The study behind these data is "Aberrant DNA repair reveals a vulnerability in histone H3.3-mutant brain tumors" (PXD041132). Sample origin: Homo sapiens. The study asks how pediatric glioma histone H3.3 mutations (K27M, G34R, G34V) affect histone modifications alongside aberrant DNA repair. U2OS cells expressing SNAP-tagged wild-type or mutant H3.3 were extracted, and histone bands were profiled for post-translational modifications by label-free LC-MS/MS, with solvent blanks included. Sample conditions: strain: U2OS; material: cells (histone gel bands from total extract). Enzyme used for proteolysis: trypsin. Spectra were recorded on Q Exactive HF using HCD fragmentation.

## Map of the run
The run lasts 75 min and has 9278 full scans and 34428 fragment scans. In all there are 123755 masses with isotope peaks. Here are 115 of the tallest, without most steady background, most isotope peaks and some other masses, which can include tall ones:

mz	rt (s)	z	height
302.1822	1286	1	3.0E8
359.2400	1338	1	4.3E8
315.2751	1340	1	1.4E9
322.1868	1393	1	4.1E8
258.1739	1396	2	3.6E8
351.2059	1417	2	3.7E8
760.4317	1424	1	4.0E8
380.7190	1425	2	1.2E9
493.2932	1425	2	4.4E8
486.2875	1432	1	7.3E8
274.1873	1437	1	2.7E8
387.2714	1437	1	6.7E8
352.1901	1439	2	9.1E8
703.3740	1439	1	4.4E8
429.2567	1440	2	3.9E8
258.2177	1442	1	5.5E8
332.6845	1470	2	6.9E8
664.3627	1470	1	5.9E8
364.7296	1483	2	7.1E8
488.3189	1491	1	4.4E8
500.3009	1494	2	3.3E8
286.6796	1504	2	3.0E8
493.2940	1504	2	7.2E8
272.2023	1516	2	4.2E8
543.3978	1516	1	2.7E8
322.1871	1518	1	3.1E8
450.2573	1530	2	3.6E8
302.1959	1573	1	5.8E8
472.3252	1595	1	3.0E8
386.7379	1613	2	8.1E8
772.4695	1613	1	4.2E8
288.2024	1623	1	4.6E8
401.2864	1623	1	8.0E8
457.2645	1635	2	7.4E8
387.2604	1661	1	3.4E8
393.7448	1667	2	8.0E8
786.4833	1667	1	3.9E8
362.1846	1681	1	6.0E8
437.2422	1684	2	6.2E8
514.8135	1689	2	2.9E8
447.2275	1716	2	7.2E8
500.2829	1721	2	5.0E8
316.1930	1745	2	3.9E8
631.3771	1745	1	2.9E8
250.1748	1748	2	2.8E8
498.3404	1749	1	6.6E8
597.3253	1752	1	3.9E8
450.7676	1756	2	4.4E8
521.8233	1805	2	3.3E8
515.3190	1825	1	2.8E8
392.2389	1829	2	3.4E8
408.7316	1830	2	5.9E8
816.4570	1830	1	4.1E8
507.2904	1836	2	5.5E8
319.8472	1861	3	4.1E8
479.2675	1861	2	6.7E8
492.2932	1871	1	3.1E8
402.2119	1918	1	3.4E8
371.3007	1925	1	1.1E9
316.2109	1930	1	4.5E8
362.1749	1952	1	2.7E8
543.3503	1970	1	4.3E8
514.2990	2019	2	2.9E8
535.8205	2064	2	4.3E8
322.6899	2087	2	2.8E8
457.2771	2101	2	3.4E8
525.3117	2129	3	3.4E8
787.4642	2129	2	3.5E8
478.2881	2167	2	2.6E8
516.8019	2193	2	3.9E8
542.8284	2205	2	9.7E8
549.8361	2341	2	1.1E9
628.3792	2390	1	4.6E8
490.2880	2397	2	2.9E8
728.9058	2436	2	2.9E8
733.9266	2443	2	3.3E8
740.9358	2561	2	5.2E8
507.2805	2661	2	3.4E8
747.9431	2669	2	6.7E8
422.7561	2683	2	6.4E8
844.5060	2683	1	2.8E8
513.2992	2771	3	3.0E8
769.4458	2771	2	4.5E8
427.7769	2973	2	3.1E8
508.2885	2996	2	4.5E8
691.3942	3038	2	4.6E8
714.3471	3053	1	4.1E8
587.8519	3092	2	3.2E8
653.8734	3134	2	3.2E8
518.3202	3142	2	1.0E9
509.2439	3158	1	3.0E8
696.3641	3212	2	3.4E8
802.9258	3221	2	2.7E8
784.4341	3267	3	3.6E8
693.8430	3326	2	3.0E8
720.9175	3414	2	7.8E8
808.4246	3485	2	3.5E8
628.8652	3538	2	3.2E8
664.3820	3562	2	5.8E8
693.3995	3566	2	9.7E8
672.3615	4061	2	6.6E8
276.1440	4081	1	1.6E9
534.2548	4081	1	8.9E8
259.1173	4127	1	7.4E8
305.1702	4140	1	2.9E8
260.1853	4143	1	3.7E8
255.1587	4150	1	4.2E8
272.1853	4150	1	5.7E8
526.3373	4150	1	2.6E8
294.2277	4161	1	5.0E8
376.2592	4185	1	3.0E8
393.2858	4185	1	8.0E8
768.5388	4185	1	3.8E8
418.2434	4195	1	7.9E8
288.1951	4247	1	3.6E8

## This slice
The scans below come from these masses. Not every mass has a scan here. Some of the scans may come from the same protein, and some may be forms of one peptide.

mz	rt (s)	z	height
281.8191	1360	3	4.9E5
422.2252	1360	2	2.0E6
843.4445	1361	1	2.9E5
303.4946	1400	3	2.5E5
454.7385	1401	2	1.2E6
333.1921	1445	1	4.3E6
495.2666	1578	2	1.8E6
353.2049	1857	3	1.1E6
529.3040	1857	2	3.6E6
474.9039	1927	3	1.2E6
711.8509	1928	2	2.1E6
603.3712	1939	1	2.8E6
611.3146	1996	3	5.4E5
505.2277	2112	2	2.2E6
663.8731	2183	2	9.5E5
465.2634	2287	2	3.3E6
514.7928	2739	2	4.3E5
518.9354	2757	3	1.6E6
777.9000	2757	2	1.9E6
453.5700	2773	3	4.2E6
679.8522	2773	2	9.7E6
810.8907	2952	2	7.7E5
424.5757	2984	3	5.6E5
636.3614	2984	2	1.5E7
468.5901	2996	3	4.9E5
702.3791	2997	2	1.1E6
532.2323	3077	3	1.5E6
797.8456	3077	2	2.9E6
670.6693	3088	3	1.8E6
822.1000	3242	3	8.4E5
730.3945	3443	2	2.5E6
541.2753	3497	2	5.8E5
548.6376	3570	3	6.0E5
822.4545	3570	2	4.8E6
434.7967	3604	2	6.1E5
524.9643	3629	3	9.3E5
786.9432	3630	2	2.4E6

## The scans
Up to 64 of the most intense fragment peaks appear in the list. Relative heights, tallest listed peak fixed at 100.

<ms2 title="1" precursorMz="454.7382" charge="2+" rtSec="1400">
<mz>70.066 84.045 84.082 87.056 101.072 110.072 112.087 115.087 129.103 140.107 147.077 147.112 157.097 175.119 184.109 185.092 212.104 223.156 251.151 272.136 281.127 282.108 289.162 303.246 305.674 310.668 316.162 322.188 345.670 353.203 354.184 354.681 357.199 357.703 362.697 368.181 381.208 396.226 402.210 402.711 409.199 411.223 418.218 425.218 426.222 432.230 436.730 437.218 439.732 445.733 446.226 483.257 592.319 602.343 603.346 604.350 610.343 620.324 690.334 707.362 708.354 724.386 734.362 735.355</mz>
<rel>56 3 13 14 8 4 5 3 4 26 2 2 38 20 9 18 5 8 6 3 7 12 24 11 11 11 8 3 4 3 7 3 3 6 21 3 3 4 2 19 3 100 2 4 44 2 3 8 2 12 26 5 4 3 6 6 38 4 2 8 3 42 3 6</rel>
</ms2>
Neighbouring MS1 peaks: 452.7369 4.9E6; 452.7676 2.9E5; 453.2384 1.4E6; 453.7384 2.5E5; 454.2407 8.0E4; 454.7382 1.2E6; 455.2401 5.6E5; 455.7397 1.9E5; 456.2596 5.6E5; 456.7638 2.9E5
Labelled peaks: y6^2 411.223, imm(P) 70.066, y3 426.222, y5 724.386, y4 610.343, a2 157.097, precursor-NH3^2 446.226, y2 289.162, y5^2 362.697, y1 175.119, y6-NH3^2 402.711, b2 185.092, imm(N) 87.056, precursor-H2O^2 445.733, b3-NH3 282.108, y4^2 305.674, int PN-CO 184.109, y5-NH3 707.362, b3-H2O 281.127, y5-NH3^2 354.184, imm(R-NH3) 112.087, b4 483.257, int PN 212.104, int PNK(+56.03) 396.226, imm(H) 110.072, int K(+56.03)H 322.188, y2-NH3 272.136, y3-NH3 409.199, b6 734.362
Best hit: SPNK(+56.03)HNR - probable
Source protein: Elongation factor 2 (EEF2, P13639)

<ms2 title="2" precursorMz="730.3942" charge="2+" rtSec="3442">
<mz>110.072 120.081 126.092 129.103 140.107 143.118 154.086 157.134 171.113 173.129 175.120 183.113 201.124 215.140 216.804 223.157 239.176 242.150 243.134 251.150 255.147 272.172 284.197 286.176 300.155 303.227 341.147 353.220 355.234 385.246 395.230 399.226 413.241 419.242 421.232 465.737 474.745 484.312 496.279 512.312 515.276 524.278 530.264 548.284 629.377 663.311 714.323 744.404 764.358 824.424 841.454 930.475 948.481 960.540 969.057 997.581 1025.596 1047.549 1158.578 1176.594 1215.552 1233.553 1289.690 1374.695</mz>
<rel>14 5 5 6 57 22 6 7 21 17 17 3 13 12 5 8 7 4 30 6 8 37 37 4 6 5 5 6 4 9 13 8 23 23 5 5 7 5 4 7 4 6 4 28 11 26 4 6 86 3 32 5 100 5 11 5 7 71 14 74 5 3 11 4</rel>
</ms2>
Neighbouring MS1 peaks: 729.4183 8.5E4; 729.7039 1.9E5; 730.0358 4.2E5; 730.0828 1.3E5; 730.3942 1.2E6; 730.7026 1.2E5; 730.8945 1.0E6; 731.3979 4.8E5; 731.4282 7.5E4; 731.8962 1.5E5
Labelled peaks: y7 948.481, y6 764.358, y9 1176.594, y8 1047.549, y2 272.172, b3 284.197, int IE 243.134, y4 548.284, y5 663.311, b4 413.241, y3 419.242, a2 143.118, b2 171.113, y1 175.120, y9-H2O 1158.578, b4-H2O 395.230, int IE-CO 215.140, a4 385.246, y2-NH3 255.147, y7^2 474.745, b5 512.312, y8^2 524.278, imm(F) 120.081, y7-H2O^2 465.737, a5 484.312, y7-H2O 930.475, y8-H2O^2 515.276, int K(+56.03)T 286.176
Best hit: GLIEVK(+56.03)TDEFPR - probable
Source protein: Acetyl-CoA acetyltransferase, cytosolic (ACAT2, Q9BWD1)

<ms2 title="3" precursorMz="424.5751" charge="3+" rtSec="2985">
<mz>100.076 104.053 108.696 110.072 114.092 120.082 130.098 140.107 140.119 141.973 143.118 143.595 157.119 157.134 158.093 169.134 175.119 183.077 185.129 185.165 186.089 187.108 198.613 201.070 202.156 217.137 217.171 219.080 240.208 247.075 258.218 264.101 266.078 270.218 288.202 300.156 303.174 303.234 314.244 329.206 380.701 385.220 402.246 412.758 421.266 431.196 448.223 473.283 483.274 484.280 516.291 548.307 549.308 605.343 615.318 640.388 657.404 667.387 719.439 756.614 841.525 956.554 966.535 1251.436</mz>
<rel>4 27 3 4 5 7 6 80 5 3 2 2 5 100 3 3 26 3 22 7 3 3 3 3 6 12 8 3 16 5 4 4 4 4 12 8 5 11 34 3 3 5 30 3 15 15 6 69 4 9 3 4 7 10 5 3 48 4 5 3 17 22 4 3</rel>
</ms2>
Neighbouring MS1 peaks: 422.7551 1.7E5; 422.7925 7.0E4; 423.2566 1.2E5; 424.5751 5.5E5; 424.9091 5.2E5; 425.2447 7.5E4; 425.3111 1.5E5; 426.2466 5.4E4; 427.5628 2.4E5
Labelled peaks: a2 157.134, y4 473.283, y5 657.404, y3 402.246, imm(M) 104.053, y1 175.119, y7 956.554, b2 185.129, y6 841.525, y6^2 421.266, b4 431.196, y2 288.202, int DK(+56.03)K(+56.03) 484.280, int DK(+56.03) 300.156, b9^2 549.308, int MD 247.075, y3-NH3 385.220, b5 615.318, int MD-CO 219.080, y1-NH3 158.093, y5^2 329.206, int AN 186.089, y6-NH3^2 412.758
Best hit: AIMDK(+56.03)K(+56.03)ANIR - probable
Source protein: Elongation factor 2 (EEF2, P13639)

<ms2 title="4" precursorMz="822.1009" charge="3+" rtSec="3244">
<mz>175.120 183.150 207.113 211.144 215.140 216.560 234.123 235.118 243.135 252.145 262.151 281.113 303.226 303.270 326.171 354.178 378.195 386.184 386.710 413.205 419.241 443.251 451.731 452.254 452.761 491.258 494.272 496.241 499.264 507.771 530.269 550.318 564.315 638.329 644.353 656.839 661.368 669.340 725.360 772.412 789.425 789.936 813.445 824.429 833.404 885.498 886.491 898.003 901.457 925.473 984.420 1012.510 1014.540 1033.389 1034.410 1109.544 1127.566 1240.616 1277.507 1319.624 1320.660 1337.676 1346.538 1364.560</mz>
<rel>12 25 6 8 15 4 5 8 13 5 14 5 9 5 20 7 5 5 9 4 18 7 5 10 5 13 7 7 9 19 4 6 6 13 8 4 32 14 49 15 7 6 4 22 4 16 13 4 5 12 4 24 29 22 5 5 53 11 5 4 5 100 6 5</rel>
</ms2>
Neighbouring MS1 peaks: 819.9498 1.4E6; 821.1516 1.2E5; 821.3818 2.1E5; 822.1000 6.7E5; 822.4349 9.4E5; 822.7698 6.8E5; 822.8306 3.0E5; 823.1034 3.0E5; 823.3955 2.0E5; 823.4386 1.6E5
Labelled peaks: y13 1337.676, y7 725.360, b5 661.368, b8 1014.540, int IP-CO 183.150, y10 1012.510, y8 824.429, int PID 326.171, b8^2 507.771, int PHK(+56.03) 419.241, int PHK(+56.03)PQQ 772.412, a2 215.140, y13^2 669.340, b2 243.135, y6 638.329, y5 491.258, y1 175.120, y9 925.473, y12 1240.616, b8-NH3^2 499.264, int PH 235.118, int IP 211.144, int PHK(+56.03)PQ 644.353, y7-H2O^2 354.178, b9^2 564.315, y13-NH3 1320.660, int PIDS 413.205
Best hit: LEPHK(+56.03)PQQIPIDSTVSFGASTR - probable
Source protein: Nuclear inhibitor of protein phosphatase 1 (PPP1R8, Q12972)

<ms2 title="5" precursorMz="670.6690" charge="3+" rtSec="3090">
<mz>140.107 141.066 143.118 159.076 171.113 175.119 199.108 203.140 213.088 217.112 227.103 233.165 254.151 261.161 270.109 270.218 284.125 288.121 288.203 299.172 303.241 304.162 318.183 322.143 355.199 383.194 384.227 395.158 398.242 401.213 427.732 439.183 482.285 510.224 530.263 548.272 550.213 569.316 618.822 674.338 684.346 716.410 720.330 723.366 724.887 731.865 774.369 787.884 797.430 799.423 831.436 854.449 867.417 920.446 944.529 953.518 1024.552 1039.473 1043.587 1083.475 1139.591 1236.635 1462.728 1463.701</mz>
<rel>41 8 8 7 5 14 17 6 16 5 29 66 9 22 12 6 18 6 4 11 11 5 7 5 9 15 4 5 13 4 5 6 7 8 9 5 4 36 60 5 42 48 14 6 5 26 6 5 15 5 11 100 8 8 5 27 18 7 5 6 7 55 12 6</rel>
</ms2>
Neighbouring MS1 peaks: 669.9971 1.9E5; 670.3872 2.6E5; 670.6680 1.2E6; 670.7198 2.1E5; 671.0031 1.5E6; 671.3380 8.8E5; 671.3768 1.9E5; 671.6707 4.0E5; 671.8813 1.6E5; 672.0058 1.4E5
Labelled peaks: y8 854.449, a2 233.165, y12^2 618.822, y12 1236.635, y6 684.346, y5 569.316, int EP 227.103, y9 953.518, y14^2 731.865, b2 261.161, y10 1024.552, int PDA 284.125, int EP-CO 199.108, int PD 213.088, y7 797.430, int PDAV 383.194, y1 175.119, y14 1462.728, int GTE-H2O 270.109, b5-H2O 530.263, int LG-CO 143.118, int GT-H2O 141.066, int PEPDA 510.224, y11 1139.591, b3 318.183, y4 482.285, b10-H2O 1039.473, int GT 159.076, int PEPD 439.183, int GTE 288.121, y14-NH3^2 723.366, b7 774.369, int LG 171.113, y15-NH3^2 787.884, b5 548.272, y13-H2O^2 674.338, y8^2 427.732, y2 288.203
Best hit: FLGTEPEPDAVGLDSGHIR - secure
Source protein: Thiosulfate sulfurtransferase (TST, Q16762)

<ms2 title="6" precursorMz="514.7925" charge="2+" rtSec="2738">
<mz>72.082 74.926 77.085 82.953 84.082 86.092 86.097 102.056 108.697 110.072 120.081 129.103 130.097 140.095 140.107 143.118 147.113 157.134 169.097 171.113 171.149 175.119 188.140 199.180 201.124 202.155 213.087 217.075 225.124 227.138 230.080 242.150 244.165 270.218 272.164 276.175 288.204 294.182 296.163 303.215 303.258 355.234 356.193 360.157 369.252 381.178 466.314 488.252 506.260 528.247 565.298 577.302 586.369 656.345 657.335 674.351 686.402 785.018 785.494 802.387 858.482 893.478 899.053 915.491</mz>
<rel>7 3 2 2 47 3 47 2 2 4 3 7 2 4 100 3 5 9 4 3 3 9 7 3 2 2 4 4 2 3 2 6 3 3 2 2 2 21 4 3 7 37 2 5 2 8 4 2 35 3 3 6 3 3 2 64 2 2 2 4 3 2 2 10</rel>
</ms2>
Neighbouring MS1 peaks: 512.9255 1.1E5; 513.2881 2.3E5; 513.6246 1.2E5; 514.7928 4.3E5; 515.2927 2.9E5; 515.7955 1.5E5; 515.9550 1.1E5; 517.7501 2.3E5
Labelled peaks: y6 674.351, imm(L/I) 86.097, imm(K-NH3) 84.082, b3 355.234, y4 506.260, y2 294.182, y8 915.491, int PAPD 381.178, y1-H2O 129.103, int GK(+56.03) 242.150, y5 577.302, int PDF 360.157, y1 147.113, int PA 169.097, int PD 213.087, y7 858.482, a2 143.118, imm(F) 120.081, y6-H2O 656.345, b2 171.113, int PAPDF 528.247, y4-H2O 488.252
Best hit: IGK(+56.03)PAPDFK - probable
Source protein: Peroxiredoxin-2 (PRDX2, P32119)

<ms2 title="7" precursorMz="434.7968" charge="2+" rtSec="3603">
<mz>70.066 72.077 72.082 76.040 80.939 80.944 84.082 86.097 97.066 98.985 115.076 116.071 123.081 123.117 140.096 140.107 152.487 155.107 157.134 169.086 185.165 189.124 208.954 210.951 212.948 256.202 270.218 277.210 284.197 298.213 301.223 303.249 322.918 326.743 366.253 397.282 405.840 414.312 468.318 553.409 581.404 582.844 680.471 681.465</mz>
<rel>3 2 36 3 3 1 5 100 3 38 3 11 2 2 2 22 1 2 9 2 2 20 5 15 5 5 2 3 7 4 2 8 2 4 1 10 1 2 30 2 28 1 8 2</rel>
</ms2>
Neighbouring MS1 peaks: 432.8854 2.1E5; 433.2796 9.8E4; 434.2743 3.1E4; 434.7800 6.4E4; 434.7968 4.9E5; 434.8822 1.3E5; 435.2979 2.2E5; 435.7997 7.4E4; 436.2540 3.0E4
Labelled peaks: imm(L/I) 86.097, imm(V) 72.082, b3 468.318, b4 581.404, y2 189.124, b6^2 397.282, a1 157.134, b5 680.471, b2 284.197, a2 256.202, int K(+56.03)L 298.213, y1 76.040, int K(+56.03)L-CO 270.218, a4 553.409
Best hit: K(+56.03)VK(+56.03)LVLG - probable or (+56.03)-KVK(+56.03)LVLG - outside chance
These differ only in where the modification sits.
Source protein: RNA-binding protein 12 (RBM12, Q9NTZ6)

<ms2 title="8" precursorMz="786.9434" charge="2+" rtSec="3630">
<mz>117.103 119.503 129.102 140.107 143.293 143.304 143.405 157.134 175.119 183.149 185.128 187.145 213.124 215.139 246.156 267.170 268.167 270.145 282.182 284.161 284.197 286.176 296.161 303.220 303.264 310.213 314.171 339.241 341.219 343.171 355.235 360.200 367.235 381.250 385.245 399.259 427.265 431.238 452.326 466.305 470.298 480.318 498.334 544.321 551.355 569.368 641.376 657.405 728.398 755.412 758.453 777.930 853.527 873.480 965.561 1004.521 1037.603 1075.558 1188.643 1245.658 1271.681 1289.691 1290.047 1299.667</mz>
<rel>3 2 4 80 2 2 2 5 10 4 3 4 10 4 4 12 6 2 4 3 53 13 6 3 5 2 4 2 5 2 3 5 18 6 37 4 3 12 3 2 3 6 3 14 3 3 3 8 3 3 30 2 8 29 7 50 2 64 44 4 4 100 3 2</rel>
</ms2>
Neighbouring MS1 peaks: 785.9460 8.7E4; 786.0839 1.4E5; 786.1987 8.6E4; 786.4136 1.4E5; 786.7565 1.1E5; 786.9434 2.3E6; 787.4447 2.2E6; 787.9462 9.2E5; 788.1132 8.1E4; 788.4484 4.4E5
Labelled peaks: y12 1289.691, y10 1075.558, b2 284.197, y9 1004.521, y11 1188.643, b3 385.245, y7 758.453, y8 873.480, b3-H2O 367.235, y5 544.321, int K(+56.03)T 286.176, b2-NH3 267.170, y4 431.238, y1 175.119, y6 657.405, b4-H2O 480.318, int K(+56.03)T-H2O 268.167, int K(+56.03)TL-H2O 381.250, int LA-CO 157.134, y3 360.200, y12-H2O 1271.681, int K(+56.03)TL 399.259, y2 246.156, int TL 215.139, int TL-CO 187.145, int LA 185.128, b4 498.334, y13-H2O^2 728.398, b5-H2O 551.355, int K(+56.03)TLA 470.298, b5 569.368, y3-NH3 343.171
Best hit: VK(+56.03)TLAMDTILANAR - probable
Source protein: Glucosamine-6-phosphate deaminase 1 (GNPDA1, P46926)

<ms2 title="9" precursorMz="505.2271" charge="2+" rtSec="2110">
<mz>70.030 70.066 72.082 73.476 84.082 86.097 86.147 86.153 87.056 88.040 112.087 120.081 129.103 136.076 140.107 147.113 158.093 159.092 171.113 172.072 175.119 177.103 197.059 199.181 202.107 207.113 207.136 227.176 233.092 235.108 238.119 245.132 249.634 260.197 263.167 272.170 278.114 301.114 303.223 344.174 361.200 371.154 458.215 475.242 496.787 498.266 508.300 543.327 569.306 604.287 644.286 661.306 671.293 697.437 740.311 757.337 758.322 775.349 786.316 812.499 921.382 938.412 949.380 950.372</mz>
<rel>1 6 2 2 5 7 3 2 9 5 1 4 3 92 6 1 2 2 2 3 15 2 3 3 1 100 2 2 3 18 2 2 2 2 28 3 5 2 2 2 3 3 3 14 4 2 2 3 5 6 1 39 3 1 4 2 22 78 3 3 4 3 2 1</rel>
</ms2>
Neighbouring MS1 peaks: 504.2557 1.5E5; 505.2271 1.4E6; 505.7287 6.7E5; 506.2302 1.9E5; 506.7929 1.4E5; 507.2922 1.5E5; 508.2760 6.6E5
Labelled peaks: a2 207.113, imm(Y) 136.076, y6 775.349, y5 661.306, y6-NH3 758.322, b2 235.108, y1 175.119, y3 475.242, imm(N) 87.056, y4 604.287, int YN 278.114, y7-NH3 921.382, y2 361.200, y3-NH3 458.215, y7 938.412, int NG 172.072, y2-NH3 344.174, y1-NH3 158.093, int NGE 301.114, imm(W) 159.092, y6-H2O 757.337, imm(R-NH3) 112.087, y5-NH3 644.286
Best hit: AYNGENWR - secure
Source protein: Cartilage-associated protein (CRTAP, O75718)

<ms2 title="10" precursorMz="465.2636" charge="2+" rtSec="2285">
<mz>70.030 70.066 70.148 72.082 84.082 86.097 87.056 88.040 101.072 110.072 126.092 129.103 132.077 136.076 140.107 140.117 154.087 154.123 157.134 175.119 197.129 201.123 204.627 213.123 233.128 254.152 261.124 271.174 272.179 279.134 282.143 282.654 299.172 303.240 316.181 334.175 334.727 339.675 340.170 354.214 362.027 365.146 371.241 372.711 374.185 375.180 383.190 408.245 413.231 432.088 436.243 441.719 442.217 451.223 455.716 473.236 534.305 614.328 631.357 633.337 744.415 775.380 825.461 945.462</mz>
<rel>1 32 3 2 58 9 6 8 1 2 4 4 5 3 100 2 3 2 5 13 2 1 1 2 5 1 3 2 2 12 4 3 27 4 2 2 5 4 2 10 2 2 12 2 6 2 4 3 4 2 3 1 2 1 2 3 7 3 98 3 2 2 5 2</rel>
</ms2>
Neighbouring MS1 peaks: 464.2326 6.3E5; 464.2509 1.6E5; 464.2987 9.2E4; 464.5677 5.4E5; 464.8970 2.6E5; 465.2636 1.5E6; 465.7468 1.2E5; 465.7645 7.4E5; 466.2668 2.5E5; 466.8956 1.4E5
Labelled peaks: y5 631.357, imm(P) 70.066, b2 299.172, y1 175.119, y3 371.241, y3-NH3 354.214, y4 534.305, a1 87.056, int PY-CO 233.128, b2-NH3 282.143, imm(Y) 136.076, y6^2 408.245, y5-NH3 614.328, int PY 261.124, y5^2 316.181, int PV 197.129, imm(V) 72.082, a2 271.174
Best hit: NK(+56.03)PYPVR - probable
Source protein: Protein ERGIC-53 (LMAN1, P49257)

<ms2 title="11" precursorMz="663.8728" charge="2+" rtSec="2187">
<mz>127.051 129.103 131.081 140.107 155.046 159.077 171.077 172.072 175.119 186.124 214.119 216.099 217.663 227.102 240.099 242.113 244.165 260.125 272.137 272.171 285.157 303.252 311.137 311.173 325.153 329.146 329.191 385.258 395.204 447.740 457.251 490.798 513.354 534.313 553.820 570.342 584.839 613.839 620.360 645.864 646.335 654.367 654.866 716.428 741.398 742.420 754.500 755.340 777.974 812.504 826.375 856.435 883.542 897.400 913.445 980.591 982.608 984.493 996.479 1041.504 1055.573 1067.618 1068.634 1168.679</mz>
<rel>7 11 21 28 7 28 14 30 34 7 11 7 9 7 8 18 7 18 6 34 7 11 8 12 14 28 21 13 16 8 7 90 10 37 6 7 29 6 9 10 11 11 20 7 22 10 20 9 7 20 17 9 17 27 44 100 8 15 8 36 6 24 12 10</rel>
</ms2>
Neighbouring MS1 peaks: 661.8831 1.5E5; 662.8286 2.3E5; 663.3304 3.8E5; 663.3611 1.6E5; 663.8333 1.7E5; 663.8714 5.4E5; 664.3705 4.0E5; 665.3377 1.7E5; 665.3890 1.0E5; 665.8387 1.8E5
Labelled peaks: y8 980.591, y8^2 490.798, y9^2 534.313, y2 272.171, y1 175.119, y10^2 584.839, b4-H2O 329.146, b2 159.077, y9 1067.618, a2 131.081, y6 754.500, precursor-H2O^2 654.866, b3-H2O 242.113, b3 260.125, y7 883.542, y3 385.258, y10 1168.679, y4 513.354, y11^2 620.360, int PE 227.102, b10 1055.573
Best hit: SATSPEGK(+56.03)KLPR - favoured or SATSPEGKK(+56.03)LPR - outside chance
These differ only in where the modification sits.
Source protein: Elongation factor 2 (EEF2, P13639)

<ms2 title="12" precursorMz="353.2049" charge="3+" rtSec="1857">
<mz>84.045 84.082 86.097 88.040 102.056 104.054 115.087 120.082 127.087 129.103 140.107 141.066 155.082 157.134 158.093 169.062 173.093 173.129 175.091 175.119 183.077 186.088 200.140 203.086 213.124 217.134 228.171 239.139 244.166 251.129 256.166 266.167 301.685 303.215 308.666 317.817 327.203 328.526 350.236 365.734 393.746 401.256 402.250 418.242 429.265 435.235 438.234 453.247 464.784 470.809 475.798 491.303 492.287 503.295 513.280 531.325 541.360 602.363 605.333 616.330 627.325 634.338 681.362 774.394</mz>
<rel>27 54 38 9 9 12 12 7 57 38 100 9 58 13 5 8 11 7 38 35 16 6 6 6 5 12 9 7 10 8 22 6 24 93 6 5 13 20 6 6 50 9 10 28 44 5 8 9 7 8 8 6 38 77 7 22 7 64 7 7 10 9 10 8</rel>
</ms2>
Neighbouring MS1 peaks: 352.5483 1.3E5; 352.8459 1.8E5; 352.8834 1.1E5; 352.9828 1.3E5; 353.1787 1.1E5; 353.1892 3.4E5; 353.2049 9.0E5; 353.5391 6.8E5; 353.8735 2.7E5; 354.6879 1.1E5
Labelled peaks: y2 303.215, y5 602.363, imm(K-NH3) 84.082, y6^2 393.746, y7^2 429.265, imm(L/I) 86.097, y1 175.119, y3 418.242, imm(E-H2O) 84.045, y5^2 301.685, y4 531.325, b2-H2O 183.077, int AAK(+56.03) 327.203, a2 173.093, a1 102.056, imm(D) 88.040, b4-H2O 438.234, y8^2 464.784, y4^2 266.167, y1-NH3 158.093
Best hit: EAAK(+56.03)ALDKR - probable
Source protein: Small ribosomal subunit protein eS12 (RPS12, P25398)

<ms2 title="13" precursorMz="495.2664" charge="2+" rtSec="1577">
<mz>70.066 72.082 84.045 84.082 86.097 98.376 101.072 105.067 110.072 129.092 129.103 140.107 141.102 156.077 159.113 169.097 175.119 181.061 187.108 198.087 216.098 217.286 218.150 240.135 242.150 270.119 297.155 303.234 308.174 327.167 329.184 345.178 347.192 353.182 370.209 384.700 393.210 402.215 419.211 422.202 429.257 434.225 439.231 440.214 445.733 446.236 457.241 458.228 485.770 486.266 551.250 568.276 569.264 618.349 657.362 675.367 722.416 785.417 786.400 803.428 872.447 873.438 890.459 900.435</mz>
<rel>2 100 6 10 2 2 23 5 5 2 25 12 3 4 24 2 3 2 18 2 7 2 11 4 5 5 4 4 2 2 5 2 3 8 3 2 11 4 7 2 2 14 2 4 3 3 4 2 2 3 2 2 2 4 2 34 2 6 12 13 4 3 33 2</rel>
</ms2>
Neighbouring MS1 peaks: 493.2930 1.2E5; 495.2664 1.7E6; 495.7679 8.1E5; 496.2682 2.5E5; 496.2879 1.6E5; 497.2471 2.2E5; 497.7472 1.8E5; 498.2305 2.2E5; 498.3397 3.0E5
Labelled peaks: imm(V) 72.082, y6 675.367, y8 890.459, a2 159.113, imm(Q) 101.072, b2 187.108, y4 434.225, y7 803.428, y7-NH3 786.400, y7-H2O^2 393.210, y2 218.150, imm(K-NH3) 84.082, int SQ 216.098, imm(E-H2O) 84.045, y7-H2O 785.417, y3-H2O 329.184, int GK(+56.03) 242.150, int SQGK(+56.03) 457.241, y5 618.349, y7^2 402.215, y8-H2O 872.447, b3-H2O 297.155, precursor-H2O^2 486.266, y3 347.192, y8-NH3 873.438, y8^2 iso1 446.236, y8^2 445.733, int QGK(+56.03) 370.209, int SEK-H2O 327.167, int GK(+56.03)SE 458.228, int SEK 345.178, y6-H2O 657.362, b2-H2O 169.097, int SQ-H2O 198.087
Best hit: VSQGK(+56.03)SEKA - probable
Source protein: Thiosulfate sulfurtransferase (TST, Q16762)

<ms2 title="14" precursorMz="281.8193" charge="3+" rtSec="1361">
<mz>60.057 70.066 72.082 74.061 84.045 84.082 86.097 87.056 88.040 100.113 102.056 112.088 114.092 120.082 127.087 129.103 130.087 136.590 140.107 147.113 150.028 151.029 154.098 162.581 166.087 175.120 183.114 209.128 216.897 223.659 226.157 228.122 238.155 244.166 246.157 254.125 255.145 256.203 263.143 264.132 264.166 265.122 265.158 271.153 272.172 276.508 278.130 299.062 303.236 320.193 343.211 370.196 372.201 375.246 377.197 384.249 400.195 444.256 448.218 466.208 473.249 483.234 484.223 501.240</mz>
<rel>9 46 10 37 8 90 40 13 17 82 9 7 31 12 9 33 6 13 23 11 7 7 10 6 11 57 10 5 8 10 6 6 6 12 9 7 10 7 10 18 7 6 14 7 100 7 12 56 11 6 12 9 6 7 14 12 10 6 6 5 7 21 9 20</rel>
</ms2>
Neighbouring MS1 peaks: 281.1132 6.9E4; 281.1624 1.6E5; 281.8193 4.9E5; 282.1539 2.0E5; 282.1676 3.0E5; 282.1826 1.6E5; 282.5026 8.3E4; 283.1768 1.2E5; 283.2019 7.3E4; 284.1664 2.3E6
Labelled peaks: y2 272.172, y1 175.120, imm(P) 70.066, imm(T) 74.061, b4-H2O 483.234, b4 501.240, a1 87.056, y2^2 136.590, b5-NH3^2 278.130, y3 343.211, y2-NH3 255.145, b3 400.195, imm(E) 102.056, imm(E-H2O) 84.045, imm(R-NH3) 112.088, a4 473.249, b2-NH3 254.125, b2 271.153, y4 444.256, a3 372.201
Best hit: NRETAPR - probable
Source protein: Ataxin-10 (ATXN10, Q9UBB4)

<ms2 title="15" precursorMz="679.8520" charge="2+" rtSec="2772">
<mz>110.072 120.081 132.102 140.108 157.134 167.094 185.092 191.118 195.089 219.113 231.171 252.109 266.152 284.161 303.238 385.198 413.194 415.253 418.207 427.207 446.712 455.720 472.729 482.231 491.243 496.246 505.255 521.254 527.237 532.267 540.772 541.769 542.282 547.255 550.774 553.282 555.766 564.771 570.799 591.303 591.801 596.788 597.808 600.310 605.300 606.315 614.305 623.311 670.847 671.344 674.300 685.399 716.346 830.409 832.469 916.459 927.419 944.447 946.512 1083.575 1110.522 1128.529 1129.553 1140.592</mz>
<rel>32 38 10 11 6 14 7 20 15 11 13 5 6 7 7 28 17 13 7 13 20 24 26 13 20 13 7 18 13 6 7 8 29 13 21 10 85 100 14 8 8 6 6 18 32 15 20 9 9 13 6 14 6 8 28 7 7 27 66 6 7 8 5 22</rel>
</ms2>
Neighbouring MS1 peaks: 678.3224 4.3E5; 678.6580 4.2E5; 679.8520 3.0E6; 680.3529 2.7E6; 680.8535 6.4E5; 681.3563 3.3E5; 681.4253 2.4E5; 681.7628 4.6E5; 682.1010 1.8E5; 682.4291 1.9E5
Labelled peaks: b10^2 564.771, b10-H2O^2 555.766, y8 946.512, imm(F) 120.081, imm(H) 110.072, b11-H2O^2 605.300, y9^2 542.282, a4 385.198, y7 832.469, b8 944.447, b8^2 472.729, y10 1140.592, a2 191.118, b11^2 614.305, b9^2 521.254, b4 413.194, int GH 195.089, y11^2 606.315, y6 685.399, y10^2 570.799, int GH-CO 167.094, b5 527.237, precursor-NH3^2 671.344, y4 415.253, y2 231.171, b2 219.113, y1 132.102, precursor-H2O^2 670.847, b7 830.409, b10 1128.529, b10-H2O 1110.522, int PS 185.092, int PSV 284.161, b8-NH3 927.419, a8 916.459, y9 1083.575, b6 674.300, int NFRN 532.267, y11-NH3^2 597.808, int PSV-H2O 266.152, int HN 252.109
Best hit: FAGHNFRNPSVL - secure
Source protein: Gamma-enolase (ENO2, P09104)

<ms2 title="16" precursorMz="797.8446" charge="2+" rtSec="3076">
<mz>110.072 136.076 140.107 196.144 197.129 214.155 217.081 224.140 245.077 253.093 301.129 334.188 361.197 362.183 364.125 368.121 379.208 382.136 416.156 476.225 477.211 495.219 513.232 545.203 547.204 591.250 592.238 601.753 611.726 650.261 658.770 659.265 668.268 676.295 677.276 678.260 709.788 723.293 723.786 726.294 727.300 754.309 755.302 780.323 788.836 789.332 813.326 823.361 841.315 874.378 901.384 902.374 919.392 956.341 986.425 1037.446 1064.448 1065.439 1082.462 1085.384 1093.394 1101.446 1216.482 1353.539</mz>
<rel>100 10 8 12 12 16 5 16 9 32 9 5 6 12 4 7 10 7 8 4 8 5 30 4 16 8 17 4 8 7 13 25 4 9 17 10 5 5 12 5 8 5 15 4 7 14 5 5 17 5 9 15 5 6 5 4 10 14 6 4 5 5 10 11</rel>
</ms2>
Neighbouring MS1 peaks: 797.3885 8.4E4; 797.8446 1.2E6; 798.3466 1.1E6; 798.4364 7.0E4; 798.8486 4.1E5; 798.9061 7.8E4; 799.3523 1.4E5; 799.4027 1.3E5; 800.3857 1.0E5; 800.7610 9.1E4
Labelled peaks: imm(H) 110.072, int HD 253.093, y4 513.232, b10-NH3^2 659.265, y10^2 677.276, b5-NH3 592.238, a2 214.155, b2-H2O 224.140, b6-NH3 755.302, b7-NH3 902.374, precursor-NH3^2 789.332, b8-NH3 1065.439, b10-H2O^2 658.770, b3-NH3 362.183, b11-NH3^2 723.786, y10 1353.539, b8-H2O 1064.448, imm(Y) 136.076, b3 379.208, y9 1216.482, b7-H2O 901.384, int DE 245.077, y5 676.295, int YH 301.129, b4-NH3 477.211, int YHD 416.156, b5-H2O 591.250, precursor-H2O^2 788.836, int HDE 382.136, int HDD 368.121, b8 1082.462, b3-H2O 361.197, b7 919.392, b6-H2O 754.309, y6 823.361, b11-H2O^2 723.293, y8 1101.446, int DE-CO 217.081, y4-H2O 495.219, y7 986.425, b4-H2O 476.225, b9-NH3^2 601.753, int YHDE 545.203, int HDE-H2O 364.125, y10-H2O^2 668.268
Best hit: QLHDDYFYHDEL - secure
Source protein: Reticulocalbin-2 (RCN2, Q14257)

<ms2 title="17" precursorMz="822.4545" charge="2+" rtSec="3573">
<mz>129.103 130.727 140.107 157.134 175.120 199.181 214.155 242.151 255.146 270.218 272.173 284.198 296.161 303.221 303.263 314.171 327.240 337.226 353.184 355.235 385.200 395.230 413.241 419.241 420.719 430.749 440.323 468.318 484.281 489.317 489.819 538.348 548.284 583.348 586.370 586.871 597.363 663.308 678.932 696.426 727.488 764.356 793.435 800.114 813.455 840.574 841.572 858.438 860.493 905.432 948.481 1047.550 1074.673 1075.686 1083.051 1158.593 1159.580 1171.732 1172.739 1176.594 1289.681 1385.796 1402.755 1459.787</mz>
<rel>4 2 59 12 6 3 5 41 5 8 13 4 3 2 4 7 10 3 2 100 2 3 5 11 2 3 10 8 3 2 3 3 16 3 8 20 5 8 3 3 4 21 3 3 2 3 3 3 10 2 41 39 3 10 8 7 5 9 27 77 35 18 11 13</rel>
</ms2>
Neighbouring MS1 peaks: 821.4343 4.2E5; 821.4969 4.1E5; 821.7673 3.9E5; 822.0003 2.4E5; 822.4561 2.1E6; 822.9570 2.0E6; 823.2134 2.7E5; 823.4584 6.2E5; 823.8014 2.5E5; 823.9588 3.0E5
Compared with scan 2, the neutral mass is about 184.12 Da heavier. Recurring here: that scan's y2, y3, y4, y5, y6, y7, y8 and y9. Shifted by that mass: scan 2's b2 to 355.235 (b3 here), b3 to 468.318 (b4 here), b4 to 597.363 (b5 here), b5 to 696.426 (b6 here).
Labelled peaks: b3 355.235, y9 1176.594, b2 242.151, y7 948.481, y8 1047.550, y10 1289.681, y6 764.356, y4 548.284, y2 272.173, y12 1459.787, a1 157.134, y3 419.241, y11 1402.755, a3 327.240, a4 440.323, b4 468.318, y5 663.308, y1 175.120, b5 597.363, a2 214.155, y2-NH3 255.146, int EVK(+56.03) 413.241, int VK(+56.03) 284.198, int EVK(+56.03)-H2O 395.230, b6 696.426, b3-H2O 337.226, precursor-H2O^2 813.455
Best hit: K(+56.03)GLIEVK(+56.03)TDEFPR - probable
Source protein: Acetyl-CoA acetyltransferase, cytosolic (ACAT2, Q9BWD1)

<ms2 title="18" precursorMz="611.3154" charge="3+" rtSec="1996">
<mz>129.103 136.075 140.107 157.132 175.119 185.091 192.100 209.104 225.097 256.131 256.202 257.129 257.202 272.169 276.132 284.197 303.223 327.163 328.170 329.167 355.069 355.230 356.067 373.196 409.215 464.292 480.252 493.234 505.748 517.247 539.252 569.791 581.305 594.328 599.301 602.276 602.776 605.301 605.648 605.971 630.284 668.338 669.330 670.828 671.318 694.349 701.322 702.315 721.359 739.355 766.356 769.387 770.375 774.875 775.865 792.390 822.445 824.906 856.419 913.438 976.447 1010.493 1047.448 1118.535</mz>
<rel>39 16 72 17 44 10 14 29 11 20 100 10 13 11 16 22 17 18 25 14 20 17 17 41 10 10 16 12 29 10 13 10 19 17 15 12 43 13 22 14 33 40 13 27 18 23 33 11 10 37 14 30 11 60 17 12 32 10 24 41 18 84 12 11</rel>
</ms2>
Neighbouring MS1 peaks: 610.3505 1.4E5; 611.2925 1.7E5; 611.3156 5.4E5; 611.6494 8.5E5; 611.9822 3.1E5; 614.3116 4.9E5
Labelled peaks: a2 256.202, y10 1010.493, y15^2 774.875, y1 175.119, y9 913.438, y6 668.338, y14^2 739.355, b7 822.445, y7 769.387, y10^2 505.748, int AH 209.104, y13^2 670.828, y8 856.419, b6 694.349, b2 284.197, precursor-NH3^3 605.648, y5 581.305, a1 157.132, b3 355.230, y4 480.252, y15-NH3^2 766.356, precursor-H2O^3 605.301, int HS 225.097, y11^2 569.791, y3 409.215
Best hit: K(+56.03)VAHSDKPGSTSTASFR - favoured
Source protein: Vesicle-associated membrane protein-associated protein A (VAPA, Q9P0L0), if the peptide is right

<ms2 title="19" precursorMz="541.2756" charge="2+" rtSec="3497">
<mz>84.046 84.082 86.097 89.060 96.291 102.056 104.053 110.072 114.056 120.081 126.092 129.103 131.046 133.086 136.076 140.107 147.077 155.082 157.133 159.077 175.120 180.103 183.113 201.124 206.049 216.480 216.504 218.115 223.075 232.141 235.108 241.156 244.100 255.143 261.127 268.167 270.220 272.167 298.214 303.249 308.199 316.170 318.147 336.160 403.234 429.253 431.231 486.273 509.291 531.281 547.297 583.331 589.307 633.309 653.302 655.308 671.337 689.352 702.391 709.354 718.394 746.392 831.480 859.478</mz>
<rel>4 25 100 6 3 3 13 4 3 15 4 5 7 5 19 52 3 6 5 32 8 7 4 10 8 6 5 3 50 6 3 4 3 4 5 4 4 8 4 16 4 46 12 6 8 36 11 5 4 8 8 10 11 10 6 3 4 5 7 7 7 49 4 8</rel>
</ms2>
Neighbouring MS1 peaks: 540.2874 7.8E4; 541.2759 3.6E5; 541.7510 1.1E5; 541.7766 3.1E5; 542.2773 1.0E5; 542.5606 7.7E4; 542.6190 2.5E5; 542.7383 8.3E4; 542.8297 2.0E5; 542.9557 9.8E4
Labelled peaks: imm(L/I) 86.097, y2 223.075, b6 746.392, b2 316.170, b3 429.253, y2-CH4SO 159.077, imm(Y) 136.076, imm(M) 104.053, y3-H2O 318.147, int LPGY 431.231, b5 583.331, b7 859.478, a6 718.394, y6 653.302, y3 336.160, int PG 155.082, int LM(+15.99) 261.127, int K(+56.03)L 298.214, b4-NH3^2 255.143, int K(+56.03)L-CO 270.220, a7 831.480, int LPG 268.167
Best hit: MK(+56.03)LPGYLM(+15.99)G - probable
Source protein: Oligosaccharyltransferase complex subunit OSTC (OSTC, Q9NRP0)

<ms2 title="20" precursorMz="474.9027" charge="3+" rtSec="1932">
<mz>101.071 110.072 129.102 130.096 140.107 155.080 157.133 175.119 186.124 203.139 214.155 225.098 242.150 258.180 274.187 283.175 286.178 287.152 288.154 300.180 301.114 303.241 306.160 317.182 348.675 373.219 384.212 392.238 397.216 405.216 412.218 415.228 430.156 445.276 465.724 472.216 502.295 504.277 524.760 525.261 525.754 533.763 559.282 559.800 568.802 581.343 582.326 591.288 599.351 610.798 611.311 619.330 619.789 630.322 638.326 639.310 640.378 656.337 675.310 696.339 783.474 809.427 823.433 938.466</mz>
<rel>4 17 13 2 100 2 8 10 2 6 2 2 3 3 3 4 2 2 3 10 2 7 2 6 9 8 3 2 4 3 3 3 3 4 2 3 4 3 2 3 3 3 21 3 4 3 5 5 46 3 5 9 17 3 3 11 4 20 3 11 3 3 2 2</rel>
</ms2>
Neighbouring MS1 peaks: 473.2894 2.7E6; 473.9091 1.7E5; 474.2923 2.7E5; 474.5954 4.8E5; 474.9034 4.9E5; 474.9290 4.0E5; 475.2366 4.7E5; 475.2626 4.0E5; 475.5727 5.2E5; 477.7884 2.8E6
Labelled peaks: y5 559.282, y11^2 619.789, imm(H) 110.072, y6 696.339, y1 175.119, y6^2 348.675, y3 373.219, a1 157.133, imm(Q) 101.071, y7 809.427, y7^2 405.216, b2 242.150, y9-H2O^2 iso1 525.261, y9^2 533.763, int GDQE 430.156, y9-H2O^2 524.760, y8 938.466, a2 214.155, int GDQ 301.114
Best hit: K(+56.03)GDQELHGEPTR - probable
Source protein: Cell adhesion molecule 3 (CADM3, Q8N126)

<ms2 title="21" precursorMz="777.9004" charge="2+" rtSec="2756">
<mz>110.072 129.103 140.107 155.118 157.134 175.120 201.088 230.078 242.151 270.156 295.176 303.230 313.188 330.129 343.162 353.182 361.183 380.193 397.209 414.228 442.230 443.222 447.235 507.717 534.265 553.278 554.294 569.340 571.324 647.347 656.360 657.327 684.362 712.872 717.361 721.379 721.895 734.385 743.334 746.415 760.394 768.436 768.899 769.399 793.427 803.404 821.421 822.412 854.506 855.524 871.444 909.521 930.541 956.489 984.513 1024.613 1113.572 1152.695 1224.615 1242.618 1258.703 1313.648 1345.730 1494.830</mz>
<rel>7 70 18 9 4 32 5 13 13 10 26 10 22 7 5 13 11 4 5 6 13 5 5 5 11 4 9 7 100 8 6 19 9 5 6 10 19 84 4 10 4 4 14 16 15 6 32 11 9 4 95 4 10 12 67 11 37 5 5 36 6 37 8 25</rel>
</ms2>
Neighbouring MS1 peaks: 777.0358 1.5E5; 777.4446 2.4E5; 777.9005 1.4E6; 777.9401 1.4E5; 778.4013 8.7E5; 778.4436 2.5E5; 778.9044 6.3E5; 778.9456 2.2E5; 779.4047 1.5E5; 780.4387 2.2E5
Labelled peaks: y5 571.324, y7 871.444, y6 734.385, y8 984.513, y9 1113.572, y11 1313.648, y10 1242.618, b7 821.421, y1 175.120, b3-H2O 295.176, b3 313.188, y11^2 657.327, precursor-NH3^2 769.399, a7 793.427, precursor-H2O^2 768.899, b4 442.230, b2 242.151, y3 361.183, y5-NH3 554.294, b6 684.362, imm(H) 110.072, int AEE 330.129, a6 656.360, y6-NH3 717.361, b7-H2O 803.404, int PLGE 397.209, y10-H2O 1224.615, int AE 201.088, int ELH 380.193
Best hit: GK(+56.03)AEELHYPLGER - probable
Source protein: Reticulocalbin-2 (RCN2, Q14257)

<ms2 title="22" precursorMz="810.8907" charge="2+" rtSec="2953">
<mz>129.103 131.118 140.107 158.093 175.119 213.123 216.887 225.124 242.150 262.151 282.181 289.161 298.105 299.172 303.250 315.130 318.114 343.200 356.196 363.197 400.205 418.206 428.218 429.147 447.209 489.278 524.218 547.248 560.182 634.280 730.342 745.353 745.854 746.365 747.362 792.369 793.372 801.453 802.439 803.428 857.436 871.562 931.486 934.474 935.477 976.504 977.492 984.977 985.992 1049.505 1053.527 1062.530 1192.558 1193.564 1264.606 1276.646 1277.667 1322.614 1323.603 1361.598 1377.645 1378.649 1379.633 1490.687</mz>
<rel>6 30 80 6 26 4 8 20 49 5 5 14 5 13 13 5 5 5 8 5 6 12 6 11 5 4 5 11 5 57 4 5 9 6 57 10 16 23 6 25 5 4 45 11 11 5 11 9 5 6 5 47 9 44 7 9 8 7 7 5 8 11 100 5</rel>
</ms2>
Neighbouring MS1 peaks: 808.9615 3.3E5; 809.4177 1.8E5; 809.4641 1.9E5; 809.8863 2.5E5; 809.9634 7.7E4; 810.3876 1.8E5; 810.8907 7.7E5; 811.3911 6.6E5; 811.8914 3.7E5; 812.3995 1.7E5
Labelled peaks: y11 1379.633, y5 634.280, y6 747.362, b2 242.150, y8 1062.530, y7 931.486, y9 1193.564, y1 175.119, b2-NH3 225.124, y2 289.161, b3 299.172, y3 418.206, y4 547.248, y10 1322.614, b4 428.218, y1-NH3 158.093, int QGE 315.130, int MMK(+56.03) 447.209, int GEM 318.114, y6-NH3 730.342
Best hit: LQGEMMK(+56.03)LSEENR - probable
Source protein: Vesicle-associated membrane protein-associated protein A (VAPA, Q9P0L0)

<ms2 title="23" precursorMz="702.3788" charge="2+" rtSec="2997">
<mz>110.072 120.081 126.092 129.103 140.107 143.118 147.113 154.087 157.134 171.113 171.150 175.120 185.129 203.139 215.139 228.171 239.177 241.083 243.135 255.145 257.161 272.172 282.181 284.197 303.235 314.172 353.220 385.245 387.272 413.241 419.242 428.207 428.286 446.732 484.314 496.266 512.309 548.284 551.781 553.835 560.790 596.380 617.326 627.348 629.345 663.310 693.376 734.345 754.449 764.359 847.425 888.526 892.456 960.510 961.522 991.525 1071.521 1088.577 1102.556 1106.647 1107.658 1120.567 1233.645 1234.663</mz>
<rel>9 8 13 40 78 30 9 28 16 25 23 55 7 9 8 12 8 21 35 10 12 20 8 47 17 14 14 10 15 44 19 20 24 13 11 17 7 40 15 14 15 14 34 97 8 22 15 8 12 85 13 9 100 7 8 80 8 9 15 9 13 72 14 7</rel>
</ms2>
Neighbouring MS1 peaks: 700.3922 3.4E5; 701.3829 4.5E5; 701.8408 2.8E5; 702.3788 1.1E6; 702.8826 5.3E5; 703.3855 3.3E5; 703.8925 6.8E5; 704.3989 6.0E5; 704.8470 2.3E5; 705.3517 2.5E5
Compared with scan 2, the neutral mass is about 56.03 Da lighter. The peaks in common include scan 2's b4, b5, y1, y2, y3, y4, y5 and y6. Moved by the same mass, divided by the ion's charge: that scan's y7 to 892.456, y7^2 to 446.732, y8 to 991.525, y8^2 to 496.266, y9 to 1120.567.
Labelled peaks: y7 892.456, y6 764.359, y8 991.525, y9 1120.567, y1 175.120, b3 284.197, b4 413.241, y4 548.284, int IE 243.135, y10^2 617.326, a2 143.118, b2 171.113, y5 663.310, y2 272.172, y3 419.242, y8^2 496.266, y9-H2O^2 551.781, precursor-H2O^2 693.376, y9-H2O 1102.556, y9^2 560.790, y10 1233.645, y7^2 446.732, int VK 228.171, a5 484.314, y2-NH3 255.145, a4 385.245, imm(F) 120.081, int IE-CO 215.139, b5 512.309
Best hit: GLIEVKTDEFPR - secure
Source protein: Acetyl-CoA acetyltransferase, cytosolic (ACAT2, Q9BWD1)

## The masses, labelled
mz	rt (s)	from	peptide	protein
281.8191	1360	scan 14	NRETAPR	ATXN10
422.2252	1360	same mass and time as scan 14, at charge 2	NRETAPR	ATXN10
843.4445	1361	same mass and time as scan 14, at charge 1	NRETAPR	ATXN10
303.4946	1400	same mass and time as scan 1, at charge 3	SPNK(+56.03)HNR	EEF2
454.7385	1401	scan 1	SPNK(+56.03)HNR	EEF2
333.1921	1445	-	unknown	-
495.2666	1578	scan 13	VSQGK(+56.03)SEKA	TST
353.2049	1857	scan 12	EAAK(+56.03)ALDKR	RPS12
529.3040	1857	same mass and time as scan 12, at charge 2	EAAK(+56.03)ALDKR	RPS12
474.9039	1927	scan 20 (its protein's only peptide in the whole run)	K(+56.03)GDQELHGEPTR	CADM3 (rests on one peptide)
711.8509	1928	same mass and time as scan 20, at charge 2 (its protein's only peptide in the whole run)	K(+56.03)GDQELHGEPTR	CADM3 (rests on one peptide)
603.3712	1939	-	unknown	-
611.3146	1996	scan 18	K(+56.03)VAHSDKPGSTSTASFR (uncertain)	VAPA, if the peptide is right
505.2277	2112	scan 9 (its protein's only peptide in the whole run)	AYNGENWR	CRTAP (rests on one peptide)
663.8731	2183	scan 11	SATSPEGK(+56.03)KLPR (site uncertain)	EEF2
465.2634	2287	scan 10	NK(+56.03)PYPVR	LMAN1
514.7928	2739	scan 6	IGK(+56.03)PAPDFK	PRDX2
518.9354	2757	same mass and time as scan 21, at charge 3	GK(+56.03)AEELHYPLGER	RCN2
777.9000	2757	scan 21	GK(+56.03)AEELHYPLGER	RCN2
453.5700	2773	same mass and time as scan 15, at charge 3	FAGHNFRNPSVL	ENO2
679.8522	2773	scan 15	FAGHNFRNPSVL	ENO2
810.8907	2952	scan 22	LQGEMMK(+56.03)LSEENR	VAPA
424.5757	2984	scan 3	AIMDK(+56.03)K(+56.03)ANIR	EEF2
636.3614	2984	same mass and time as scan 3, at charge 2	AIMDK(+56.03)K(+56.03)ANIR	EEF2
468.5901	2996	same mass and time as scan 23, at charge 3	GLIEVKTDEFPR	ACAT2
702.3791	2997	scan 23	GLIEVKTDEFPR	ACAT2
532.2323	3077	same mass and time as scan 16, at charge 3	QLHDDYFYHDEL	RCN2
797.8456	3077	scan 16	QLHDDYFYHDEL	RCN2
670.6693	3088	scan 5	FLGTEPEPDAVGLDSGHIR	TST
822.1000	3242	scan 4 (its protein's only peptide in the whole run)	LEPHK(+56.03)PQQIPIDSTVSFGASTR	PPP1R8 (rests on one peptide)
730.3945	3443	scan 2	GLIEVK(+56.03)TDEFPR	ACAT2
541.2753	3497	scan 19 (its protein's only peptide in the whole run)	MK(+56.03)LPGYLM(+15.99)G	OSTC (rests on one peptide)
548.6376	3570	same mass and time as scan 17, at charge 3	K(+56.03)GLIEVK(+56.03)TDEFPR	ACAT2
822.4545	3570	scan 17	K(+56.03)GLIEVK(+56.03)TDEFPR	ACAT2
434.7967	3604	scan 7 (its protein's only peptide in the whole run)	K(+56.03)VK(+56.03)LVLG (site uncertain)	RBM12 (rests on one peptide)
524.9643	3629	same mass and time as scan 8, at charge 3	VK(+56.03)TLAMDTILANAR	GNPDA1
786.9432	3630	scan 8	VK(+56.03)TLAMDTILANAR	GNPDA1

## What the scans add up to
- Scans 1, 3 and 11: 3 peptides of Elongation factor 2 (EEF2, P13639). These scans cover residues 11-20, 276-287 and 595-601 of its 858 residues.
- Scans 2, 17 and 23: 2 peptides of Acetyl-CoA acetyltransferase, cytosolic (ACAT2, Q9BWD1). These scans cover residues 211-223 of its 397 residues.
- Scans 5 and 13: 2 peptides of Thiosulfate sulfurtransferase (TST, Q16762). These scans cover residues 188-206 and 289-297 of its 297 residues.
- Scans 16 and 21: 2 peptides of Reticulocalbin-2 (RCN2, Q14257). These scans cover residues 23-35 and 306-317 of its 317 residues.